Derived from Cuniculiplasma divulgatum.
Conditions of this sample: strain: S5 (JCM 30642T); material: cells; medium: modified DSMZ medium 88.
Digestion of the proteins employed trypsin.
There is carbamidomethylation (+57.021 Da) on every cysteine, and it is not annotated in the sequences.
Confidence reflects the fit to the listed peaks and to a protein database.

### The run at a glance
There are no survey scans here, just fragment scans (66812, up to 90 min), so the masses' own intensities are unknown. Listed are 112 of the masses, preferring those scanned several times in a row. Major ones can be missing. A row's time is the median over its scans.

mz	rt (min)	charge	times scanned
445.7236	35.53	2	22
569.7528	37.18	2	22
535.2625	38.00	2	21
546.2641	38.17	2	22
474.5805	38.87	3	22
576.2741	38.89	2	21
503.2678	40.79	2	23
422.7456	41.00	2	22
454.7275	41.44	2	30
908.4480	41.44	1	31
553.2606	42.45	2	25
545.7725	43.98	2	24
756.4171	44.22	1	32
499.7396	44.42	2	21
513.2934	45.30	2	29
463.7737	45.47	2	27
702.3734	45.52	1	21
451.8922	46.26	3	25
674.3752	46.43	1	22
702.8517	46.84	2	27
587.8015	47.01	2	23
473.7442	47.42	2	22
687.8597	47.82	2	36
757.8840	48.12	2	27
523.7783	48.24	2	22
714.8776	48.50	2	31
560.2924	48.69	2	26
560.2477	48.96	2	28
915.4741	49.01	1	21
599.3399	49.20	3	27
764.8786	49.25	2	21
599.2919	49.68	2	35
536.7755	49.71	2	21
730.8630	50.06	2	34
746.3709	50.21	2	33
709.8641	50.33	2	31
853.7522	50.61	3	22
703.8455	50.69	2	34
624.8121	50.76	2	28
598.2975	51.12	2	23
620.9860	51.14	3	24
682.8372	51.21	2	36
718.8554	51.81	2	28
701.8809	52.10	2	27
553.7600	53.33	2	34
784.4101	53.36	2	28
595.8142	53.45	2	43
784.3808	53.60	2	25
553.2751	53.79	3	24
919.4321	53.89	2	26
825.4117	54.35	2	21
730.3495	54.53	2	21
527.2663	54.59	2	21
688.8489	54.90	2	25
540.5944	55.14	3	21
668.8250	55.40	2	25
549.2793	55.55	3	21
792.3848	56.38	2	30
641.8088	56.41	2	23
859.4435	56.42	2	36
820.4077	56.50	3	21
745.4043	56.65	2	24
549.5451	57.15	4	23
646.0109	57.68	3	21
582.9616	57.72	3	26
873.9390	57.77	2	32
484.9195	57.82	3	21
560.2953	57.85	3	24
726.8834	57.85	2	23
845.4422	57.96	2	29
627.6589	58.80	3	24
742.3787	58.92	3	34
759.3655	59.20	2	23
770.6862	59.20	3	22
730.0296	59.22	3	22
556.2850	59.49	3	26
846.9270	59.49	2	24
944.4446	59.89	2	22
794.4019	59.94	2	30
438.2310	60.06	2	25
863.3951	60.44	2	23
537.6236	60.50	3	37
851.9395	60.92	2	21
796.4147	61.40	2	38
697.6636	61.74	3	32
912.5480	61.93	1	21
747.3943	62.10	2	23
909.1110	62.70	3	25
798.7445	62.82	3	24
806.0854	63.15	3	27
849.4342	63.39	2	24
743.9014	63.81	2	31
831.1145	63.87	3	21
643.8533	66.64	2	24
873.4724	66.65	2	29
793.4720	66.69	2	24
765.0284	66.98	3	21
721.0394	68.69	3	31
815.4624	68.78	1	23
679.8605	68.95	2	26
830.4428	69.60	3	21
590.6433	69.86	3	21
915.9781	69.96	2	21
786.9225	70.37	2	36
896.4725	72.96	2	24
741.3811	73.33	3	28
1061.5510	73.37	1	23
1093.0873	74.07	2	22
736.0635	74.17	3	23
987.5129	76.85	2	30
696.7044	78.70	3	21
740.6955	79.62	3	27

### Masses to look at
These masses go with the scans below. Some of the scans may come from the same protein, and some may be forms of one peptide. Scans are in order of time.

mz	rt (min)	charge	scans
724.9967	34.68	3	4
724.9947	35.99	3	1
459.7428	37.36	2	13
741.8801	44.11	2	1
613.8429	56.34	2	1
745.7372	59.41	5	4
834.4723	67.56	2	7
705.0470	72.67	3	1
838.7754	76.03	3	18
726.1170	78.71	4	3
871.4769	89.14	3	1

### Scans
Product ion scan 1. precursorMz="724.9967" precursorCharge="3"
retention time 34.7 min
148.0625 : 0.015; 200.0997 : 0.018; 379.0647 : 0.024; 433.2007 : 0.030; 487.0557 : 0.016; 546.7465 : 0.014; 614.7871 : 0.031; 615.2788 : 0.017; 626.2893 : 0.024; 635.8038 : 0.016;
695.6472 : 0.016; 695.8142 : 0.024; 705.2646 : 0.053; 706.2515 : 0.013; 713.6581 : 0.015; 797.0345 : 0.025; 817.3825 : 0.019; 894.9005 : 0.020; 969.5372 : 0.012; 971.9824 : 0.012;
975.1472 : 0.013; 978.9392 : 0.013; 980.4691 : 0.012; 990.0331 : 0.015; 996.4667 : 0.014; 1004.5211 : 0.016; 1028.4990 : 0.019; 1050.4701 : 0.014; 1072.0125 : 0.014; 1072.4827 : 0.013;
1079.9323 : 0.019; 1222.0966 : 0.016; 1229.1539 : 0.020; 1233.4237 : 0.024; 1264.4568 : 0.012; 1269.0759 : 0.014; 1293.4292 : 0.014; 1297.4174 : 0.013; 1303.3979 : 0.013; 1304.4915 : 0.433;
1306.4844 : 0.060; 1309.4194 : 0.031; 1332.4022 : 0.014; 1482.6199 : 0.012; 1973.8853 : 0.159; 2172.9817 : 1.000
Fragment matches:
200.0997 b2
615.2788 y5-NH3
817.3825 y7
894.9005 y15^2
978.9392 y17-NH3^2
1973.8853 y17
2172.9817 parent
Rank 1: AQGQEQAEEEQKNAQEAER
Probability: 60%
Protein: DNA-binding protein CPM_1897 (CPM_1897, A0A1N5WTR3), if the peptide is right

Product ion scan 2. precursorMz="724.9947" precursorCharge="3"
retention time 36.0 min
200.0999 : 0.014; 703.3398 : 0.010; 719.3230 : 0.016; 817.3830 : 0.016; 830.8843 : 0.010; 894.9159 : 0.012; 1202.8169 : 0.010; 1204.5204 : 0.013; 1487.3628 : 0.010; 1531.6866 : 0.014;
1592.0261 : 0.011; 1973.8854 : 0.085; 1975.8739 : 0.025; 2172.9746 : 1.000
Fragment matches:
200.0999 b2
703.3398 y6
719.3230 parent-NH3^3
817.3830 y7
894.9159 y15^2
1531.6866 y13
1973.8854 y17
2172.9746 parent
Rank 1: AQGQEQAEEEQKNAQEAER
Probability: 90%
Protein: DNA-binding protein CPM_1897 (CPM_1897, A0A1N5WTR3)

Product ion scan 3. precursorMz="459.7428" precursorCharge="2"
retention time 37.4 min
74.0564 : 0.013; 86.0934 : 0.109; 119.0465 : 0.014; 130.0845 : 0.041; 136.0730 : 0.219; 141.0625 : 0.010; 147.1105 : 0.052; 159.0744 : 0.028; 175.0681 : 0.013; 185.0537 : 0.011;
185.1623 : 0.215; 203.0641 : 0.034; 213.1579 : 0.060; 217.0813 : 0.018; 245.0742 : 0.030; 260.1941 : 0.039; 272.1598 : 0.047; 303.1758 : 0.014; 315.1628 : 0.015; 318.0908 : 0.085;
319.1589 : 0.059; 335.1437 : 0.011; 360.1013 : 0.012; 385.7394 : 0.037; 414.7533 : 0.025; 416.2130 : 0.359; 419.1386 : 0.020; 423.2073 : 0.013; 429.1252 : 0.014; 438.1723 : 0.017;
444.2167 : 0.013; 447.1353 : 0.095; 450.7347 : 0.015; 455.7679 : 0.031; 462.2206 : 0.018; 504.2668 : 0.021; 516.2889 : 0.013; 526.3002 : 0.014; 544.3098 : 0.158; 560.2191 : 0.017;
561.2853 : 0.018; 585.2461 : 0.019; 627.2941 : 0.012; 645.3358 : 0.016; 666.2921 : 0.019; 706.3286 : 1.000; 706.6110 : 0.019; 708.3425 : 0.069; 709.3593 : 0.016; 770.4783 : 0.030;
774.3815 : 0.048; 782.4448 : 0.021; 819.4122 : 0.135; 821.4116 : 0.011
Fragment matches:
86.0934 immonium L/I
130.0845 y1-NH3
147.1105 y1
185.0537 int SD-H2O
185.1623 a2
203.0641 int SD
213.1579 b2
217.0813 int DE-CO
245.0742 int DE
260.1941 y2
318.0908 int SDD
360.1013 int DDE
447.1353 int SDDE
450.7347 parent-H2O^2
504.2668 y4
706.3286 y6
819.4122 y7
Rank 1: VISDDEIK
Probability: 95%
Protein: DNA-binding protein CPM_1897 (CPM_1897, A0A1N5WTR3)

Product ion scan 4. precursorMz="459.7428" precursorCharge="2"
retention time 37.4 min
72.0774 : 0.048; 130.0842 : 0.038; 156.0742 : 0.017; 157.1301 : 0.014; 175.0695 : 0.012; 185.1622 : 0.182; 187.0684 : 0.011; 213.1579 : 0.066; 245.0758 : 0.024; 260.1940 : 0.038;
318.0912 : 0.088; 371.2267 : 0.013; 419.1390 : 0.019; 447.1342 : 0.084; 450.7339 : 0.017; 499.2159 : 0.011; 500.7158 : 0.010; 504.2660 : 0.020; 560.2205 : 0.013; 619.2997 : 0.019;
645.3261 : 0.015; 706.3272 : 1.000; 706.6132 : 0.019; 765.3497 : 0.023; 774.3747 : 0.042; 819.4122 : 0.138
Same precursor as scan 3 and at about the same time. Shared peaks include that scan's b2, y2, y4, y6 and y7.
Fragment matches:
130.0842 y1-NH3
185.1622 a2
213.1579 b2
245.0758 int DE
260.1940 y2
318.0912 int SDD
371.2267 y3-H2O
447.1342 int SDDE
450.7339 parent-H2O^2
504.2660 y4
619.2997 y5
706.3272 y6
819.4122 y7
Rank 1: VISDDEIK
Probability: 99%
Protein: DNA-binding protein CPM_1897 (CPM_1897, A0A1N5WTR3)

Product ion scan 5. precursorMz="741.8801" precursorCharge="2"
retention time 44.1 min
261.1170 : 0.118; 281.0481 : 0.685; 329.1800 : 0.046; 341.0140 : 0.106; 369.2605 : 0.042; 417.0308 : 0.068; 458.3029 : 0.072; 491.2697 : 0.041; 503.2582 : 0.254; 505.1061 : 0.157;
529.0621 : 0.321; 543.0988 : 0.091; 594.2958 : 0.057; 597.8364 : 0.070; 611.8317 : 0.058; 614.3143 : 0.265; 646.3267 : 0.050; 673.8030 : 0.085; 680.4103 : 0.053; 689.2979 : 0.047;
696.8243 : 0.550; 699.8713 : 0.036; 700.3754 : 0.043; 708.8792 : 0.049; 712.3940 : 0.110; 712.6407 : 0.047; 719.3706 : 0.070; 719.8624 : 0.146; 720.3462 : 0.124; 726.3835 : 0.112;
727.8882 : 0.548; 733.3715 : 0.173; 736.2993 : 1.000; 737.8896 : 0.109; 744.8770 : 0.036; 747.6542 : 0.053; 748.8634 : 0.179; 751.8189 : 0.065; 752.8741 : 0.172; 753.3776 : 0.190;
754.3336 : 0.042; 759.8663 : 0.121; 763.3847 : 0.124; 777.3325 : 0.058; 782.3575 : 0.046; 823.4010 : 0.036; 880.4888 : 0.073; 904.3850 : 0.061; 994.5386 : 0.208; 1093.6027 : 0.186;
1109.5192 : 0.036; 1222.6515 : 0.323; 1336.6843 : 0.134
Fragment matches:
261.1170 y2
369.2605 b3
611.8317 b11^2
680.4103 b6
733.3715 parent-NH3^2
880.4888 b8
994.5386 b9
1093.6027 b10
1222.6515 b11
1336.6843 b12
Rank 1: LVRPDVAENVENQ
Probability: 99%
Protein: DNA-binding protein CPM_1897 (CPM_1897, A0A1N5WTR3)

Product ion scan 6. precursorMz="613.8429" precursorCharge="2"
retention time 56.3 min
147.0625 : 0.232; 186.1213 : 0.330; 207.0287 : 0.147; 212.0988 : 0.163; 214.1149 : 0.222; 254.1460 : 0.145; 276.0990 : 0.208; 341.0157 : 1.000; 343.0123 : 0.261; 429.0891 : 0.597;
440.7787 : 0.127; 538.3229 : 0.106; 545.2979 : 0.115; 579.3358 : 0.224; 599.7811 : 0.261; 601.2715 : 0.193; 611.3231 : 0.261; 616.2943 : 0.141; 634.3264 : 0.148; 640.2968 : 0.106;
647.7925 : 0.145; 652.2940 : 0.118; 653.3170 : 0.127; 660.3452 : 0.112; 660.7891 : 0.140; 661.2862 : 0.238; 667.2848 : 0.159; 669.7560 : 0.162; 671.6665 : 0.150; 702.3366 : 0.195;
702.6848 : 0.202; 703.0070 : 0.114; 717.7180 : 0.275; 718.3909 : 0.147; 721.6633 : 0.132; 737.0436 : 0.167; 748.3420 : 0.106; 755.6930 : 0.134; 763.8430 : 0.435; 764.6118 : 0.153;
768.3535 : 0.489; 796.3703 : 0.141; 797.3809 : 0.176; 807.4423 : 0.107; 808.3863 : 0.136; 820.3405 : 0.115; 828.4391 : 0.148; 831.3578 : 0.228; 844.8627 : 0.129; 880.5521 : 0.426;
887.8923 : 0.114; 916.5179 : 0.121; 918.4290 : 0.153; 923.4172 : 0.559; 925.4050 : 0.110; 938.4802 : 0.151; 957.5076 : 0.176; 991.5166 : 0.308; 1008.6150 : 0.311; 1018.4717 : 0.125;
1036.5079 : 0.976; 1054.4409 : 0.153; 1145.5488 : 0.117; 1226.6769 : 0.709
Fragment matches: none made
Rank 1: unassigned

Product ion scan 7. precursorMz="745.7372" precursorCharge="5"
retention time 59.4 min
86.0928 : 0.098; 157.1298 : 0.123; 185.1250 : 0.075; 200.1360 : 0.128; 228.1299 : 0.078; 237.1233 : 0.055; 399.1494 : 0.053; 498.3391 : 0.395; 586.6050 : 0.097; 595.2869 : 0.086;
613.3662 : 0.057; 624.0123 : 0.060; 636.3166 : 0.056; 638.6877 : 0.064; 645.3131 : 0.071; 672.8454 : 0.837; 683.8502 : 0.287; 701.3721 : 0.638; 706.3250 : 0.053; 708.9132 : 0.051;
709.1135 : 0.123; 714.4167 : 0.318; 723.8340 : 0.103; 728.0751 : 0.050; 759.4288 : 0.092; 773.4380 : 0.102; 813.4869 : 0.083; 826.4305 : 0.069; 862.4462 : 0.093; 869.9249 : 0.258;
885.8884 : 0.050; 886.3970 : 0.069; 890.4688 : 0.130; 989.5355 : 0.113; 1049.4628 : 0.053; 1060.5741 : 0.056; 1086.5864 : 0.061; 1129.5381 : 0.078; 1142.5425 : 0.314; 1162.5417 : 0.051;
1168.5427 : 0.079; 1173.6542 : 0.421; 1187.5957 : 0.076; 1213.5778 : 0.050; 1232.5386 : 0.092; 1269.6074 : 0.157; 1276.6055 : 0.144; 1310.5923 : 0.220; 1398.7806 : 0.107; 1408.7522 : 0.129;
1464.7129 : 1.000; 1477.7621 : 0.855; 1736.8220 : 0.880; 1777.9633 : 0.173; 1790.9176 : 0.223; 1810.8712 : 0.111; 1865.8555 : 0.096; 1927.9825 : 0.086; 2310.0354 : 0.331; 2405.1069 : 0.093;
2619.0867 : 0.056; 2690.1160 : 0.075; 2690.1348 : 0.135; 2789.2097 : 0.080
Fragment matches: none made
Rank 1: unknown

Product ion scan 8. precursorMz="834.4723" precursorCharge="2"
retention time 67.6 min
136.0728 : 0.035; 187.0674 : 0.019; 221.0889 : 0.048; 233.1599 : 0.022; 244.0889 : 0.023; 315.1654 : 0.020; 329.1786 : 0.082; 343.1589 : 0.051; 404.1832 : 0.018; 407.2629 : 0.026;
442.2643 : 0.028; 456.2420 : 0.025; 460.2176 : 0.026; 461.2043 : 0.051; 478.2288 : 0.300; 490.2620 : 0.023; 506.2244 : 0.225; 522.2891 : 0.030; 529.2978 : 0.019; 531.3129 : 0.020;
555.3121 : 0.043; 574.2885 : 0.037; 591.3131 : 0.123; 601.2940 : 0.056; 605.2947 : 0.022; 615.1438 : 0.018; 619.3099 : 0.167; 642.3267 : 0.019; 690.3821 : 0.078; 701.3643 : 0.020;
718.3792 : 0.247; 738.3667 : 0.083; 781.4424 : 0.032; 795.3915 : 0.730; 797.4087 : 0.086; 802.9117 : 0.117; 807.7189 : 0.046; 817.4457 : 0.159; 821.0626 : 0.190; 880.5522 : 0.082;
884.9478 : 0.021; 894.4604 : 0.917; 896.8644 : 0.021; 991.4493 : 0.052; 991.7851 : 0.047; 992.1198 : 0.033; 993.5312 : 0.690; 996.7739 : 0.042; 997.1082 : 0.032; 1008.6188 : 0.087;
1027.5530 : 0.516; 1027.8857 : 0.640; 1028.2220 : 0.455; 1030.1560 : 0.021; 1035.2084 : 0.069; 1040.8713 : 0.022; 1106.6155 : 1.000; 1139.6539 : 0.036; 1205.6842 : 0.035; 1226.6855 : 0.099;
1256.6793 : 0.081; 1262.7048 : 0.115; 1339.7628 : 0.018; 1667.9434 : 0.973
Fragment matches:
329.1786 b3
442.2643 b4
529.2978 b5
642.3267 b6-H2O
880.5522 y8
1008.6188 y10
1139.6539 y11
1226.6855 y12
1339.7628 y13
1667.9434 parent
Rank 1: SLQISMGAPVIIDVPK
Probability: 90%
Protein: DNA-directed RNA polymerase subunit K (CPM_0185, A0A1N5SGL9)

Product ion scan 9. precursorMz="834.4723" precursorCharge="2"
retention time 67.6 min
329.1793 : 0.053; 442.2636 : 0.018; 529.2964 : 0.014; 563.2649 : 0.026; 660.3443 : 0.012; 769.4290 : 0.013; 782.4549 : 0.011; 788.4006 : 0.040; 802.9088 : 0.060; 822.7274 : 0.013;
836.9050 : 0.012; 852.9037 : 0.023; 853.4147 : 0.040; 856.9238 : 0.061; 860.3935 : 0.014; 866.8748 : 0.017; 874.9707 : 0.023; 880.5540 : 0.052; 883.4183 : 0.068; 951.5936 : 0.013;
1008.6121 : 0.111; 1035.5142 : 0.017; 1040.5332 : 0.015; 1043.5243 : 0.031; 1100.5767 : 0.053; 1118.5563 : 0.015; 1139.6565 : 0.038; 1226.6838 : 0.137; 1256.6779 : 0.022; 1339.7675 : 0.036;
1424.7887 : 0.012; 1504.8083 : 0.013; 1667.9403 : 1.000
The same precursor as scan 8 and at about the same time. Recurring here: that scan's b3, b4, b5, y8, y10, y11, y12 and y13.
Fragment matches:
329.1793 b3
442.2636 b4
529.2964 b5
660.3443 b6
782.4549 y15-NH3^2
788.4006 b8
880.5540 y8
951.5936 y9
1008.6121 y10
1139.6565 y11
1226.6838 y12
1339.7675 y13
1424.7887 b14
1504.8083 b15-NH3
1667.9403 parent
Rank 1: SLQISMGAPVIIDVPK
Probability: 90%
Protein: DNA-directed RNA polymerase subunit K (CPM_0185, A0A1N5SGL9)

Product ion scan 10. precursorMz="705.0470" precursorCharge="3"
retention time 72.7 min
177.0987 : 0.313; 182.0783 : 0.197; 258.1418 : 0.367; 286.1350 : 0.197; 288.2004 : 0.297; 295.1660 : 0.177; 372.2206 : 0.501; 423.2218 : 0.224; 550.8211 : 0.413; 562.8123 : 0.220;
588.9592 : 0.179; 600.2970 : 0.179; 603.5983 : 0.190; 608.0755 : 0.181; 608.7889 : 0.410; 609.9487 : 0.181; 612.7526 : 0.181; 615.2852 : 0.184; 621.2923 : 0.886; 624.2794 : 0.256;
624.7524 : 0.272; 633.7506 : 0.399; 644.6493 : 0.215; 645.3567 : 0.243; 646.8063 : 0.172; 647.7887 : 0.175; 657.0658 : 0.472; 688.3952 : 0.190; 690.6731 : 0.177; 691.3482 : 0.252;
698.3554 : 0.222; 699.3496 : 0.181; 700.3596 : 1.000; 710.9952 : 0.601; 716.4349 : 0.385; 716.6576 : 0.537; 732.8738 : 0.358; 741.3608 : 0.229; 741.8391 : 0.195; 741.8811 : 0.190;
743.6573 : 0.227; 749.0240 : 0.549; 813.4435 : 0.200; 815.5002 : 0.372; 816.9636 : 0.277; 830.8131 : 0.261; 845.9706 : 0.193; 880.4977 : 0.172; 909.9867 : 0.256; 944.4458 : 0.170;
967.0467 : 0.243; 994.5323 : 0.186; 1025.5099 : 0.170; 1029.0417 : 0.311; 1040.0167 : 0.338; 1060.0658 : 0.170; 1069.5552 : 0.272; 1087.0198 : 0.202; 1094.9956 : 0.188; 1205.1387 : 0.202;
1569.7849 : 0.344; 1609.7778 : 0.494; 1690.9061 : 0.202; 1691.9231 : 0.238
Fragment matches:
182.0783 y1
295.1660 y2
423.2218 y3
732.8738 b13^2
845.9706 b15^2
880.4977 b8
909.9867 b16^2
994.5323 b9
1690.9061 b15
1691.9231 b15 M+1
Rank 1: LVRPDVAENVENQLIQLY
Probability: 75%
Protein: DNA-binding protein CPM_1897 (CPM_1897, A0A1N5WTR3), if the peptide is right

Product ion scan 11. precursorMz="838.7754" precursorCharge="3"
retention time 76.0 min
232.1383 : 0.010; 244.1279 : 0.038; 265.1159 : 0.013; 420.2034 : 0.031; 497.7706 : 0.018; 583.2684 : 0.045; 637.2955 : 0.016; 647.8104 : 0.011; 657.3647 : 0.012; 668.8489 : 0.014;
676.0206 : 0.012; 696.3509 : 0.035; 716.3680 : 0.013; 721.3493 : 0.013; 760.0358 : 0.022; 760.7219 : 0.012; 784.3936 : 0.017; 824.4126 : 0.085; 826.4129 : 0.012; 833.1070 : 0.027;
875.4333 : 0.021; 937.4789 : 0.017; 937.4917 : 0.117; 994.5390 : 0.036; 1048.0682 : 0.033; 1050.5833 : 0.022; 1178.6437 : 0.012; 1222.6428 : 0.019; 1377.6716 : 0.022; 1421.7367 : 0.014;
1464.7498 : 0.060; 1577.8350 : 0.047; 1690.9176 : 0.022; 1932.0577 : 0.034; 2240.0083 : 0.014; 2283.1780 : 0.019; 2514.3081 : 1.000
Fragment matches:
232.1383 y2
420.2034 y4
497.7706 b9^2
583.2684 y5
668.8489 b12^2
696.3509 y6
824.4126 y7
833.1070 parent-NH3^3
937.4917 y8
994.5390 b9
1048.0682 b18^2
1050.5833 y9
1178.6437 y10
1222.6428 b11
1421.7367 y12
1464.7498 b13
1577.8350 b14
1690.9176 b15
1932.0577 b17
2283.1780 b20
2514.3081 parent
Rank 1: LVRPDVAENVENQLIQLYGMGR
Probability: 99%
Protein: DNA-binding protein CPM_1897 (CPM_1897, A0A1N5WTR3)

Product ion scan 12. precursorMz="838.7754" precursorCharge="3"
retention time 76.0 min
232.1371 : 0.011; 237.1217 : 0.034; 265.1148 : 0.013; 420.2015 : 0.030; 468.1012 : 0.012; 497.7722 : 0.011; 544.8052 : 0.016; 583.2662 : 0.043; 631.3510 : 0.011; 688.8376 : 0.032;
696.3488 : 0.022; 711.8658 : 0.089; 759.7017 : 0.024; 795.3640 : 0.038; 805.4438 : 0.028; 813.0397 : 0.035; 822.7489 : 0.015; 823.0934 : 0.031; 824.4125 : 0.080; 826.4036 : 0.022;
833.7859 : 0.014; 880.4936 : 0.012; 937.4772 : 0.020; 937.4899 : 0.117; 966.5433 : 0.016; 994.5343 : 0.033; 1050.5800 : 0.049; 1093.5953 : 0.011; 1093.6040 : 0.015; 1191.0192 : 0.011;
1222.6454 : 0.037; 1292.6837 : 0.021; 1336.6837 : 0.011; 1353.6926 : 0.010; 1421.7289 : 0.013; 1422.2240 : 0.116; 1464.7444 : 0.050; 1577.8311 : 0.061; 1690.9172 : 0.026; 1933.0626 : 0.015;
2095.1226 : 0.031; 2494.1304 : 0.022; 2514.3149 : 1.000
The same precursor as scan 11 and at about the same time. Recurring here: that scan's y2, y4, y5, y6, y7, y8, y9 and y12.
Fragment matches:
232.1371 y2
420.2015 y4
497.7722 b9^2
583.2662 y5
696.3488 y6
824.4125 y7
880.4936 b8
937.4899 y8
966.5433 b17^2
994.5343 b9
1050.5800 y9
1093.6040 b10
1222.6454 b11
1292.6837 y11
1336.6837 b12
1421.7289 y12
1464.7444 b13
1577.8311 b14
1690.9172 b15
2095.1226 b18
2514.3149 parent
Rank 1: LVRPDVAENVENQLIQLYGMGR
Probability: 99%
Protein: DNA-binding protein CPM_1897 (CPM_1897, A0A1N5WTR3)

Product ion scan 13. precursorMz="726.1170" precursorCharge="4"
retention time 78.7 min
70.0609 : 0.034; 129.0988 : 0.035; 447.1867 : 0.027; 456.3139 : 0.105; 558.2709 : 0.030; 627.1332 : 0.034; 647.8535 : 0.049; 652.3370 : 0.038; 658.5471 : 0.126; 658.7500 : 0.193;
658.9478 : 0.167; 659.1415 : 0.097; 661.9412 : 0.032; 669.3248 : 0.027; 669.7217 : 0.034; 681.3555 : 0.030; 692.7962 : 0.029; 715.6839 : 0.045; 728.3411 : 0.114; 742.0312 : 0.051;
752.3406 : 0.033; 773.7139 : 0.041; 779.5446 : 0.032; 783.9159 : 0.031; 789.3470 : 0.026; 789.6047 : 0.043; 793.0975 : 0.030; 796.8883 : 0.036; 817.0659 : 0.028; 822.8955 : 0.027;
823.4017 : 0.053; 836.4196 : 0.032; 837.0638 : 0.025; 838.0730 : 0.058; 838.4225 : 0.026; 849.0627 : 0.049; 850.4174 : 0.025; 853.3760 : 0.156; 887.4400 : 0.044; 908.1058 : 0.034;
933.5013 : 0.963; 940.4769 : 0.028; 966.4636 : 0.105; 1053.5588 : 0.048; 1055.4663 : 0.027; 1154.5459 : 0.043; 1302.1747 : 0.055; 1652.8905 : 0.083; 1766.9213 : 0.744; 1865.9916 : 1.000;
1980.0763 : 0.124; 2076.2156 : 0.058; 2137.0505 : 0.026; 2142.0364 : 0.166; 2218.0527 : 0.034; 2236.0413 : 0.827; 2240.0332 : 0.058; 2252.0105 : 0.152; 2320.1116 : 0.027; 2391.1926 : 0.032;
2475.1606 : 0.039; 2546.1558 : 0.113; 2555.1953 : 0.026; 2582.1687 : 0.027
Fragment matches: none made
Rank 1: unassigned

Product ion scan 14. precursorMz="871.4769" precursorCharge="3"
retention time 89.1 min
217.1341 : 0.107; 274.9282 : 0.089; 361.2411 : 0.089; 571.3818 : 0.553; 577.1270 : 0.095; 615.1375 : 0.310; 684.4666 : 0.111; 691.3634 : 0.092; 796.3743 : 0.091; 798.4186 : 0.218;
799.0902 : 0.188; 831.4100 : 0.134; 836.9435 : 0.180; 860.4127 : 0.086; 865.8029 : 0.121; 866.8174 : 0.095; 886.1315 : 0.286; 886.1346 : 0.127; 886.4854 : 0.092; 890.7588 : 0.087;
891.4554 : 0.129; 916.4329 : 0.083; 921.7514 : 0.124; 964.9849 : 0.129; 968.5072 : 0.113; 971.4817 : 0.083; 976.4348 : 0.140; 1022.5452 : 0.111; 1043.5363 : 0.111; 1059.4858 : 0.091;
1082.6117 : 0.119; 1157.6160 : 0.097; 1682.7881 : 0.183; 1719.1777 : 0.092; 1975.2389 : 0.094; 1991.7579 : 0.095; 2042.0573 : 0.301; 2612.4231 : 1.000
Fragment matches:
217.1341 a2
361.2411 y3
571.3818 y5
684.4666 y6
865.8029 parent-NH3^3
968.5072 b9
2042.0573 b18
2612.4231 parent
Rank 1: IMIDPVDIAILEYDNNVIPITIK
Probability: 60%
Protein: DNA-directed RNA polymerase subunit K (CPM_0185, A0A1N5SGL9), if the peptide is right

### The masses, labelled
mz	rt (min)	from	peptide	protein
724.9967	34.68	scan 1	AQGQEQAEEEQKNAQEAER (uncertain)	DNA-binding protein CPM_1897 (A0A1N5WTR3), if the peptide is right
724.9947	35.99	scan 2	AQGQEQAEEEQKNAQEAER	DNA-binding protein CPM_1897 (A0A1N5WTR3)
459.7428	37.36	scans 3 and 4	VISDDEIK	DNA-binding protein CPM_1897 (A0A1N5WTR3)
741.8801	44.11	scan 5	LVRPDVAENVENQ	DNA-binding protein CPM_1897 (A0A1N5WTR3)
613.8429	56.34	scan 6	unlabelled	-
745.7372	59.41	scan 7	unlabelled	-
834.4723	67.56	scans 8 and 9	SLQISMGAPVIIDVPK	DNA-directed RNA polymerase subunit K (A0A1N5SGL9)
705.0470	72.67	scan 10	LVRPDVAENVENQLIQLY (uncertain)	DNA-binding protein CPM_1897 (A0A1N5WTR3), if the peptide is right
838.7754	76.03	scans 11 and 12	LVRPDVAENVENQLIQLYGMGR	DNA-binding protein CPM_1897 (A0A1N5WTR3)
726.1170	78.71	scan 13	unlabelled	-
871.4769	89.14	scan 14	IMIDPVDIAILEYDNNVIPITIK (uncertain)	DNA-directed RNA polymerase subunit K (A0A1N5SGL9), if the peptide is right

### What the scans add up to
- Scans 2, 3, 4, 5, 11 and 12: 4 peptides of DNA-binding protein CPM_1897 (CPM_1897, A0A1N5WTR3). These scans cover residues 21-39, 63-84 and 88-95 of its 113 residues. Scans 1 and 10 may belong here too.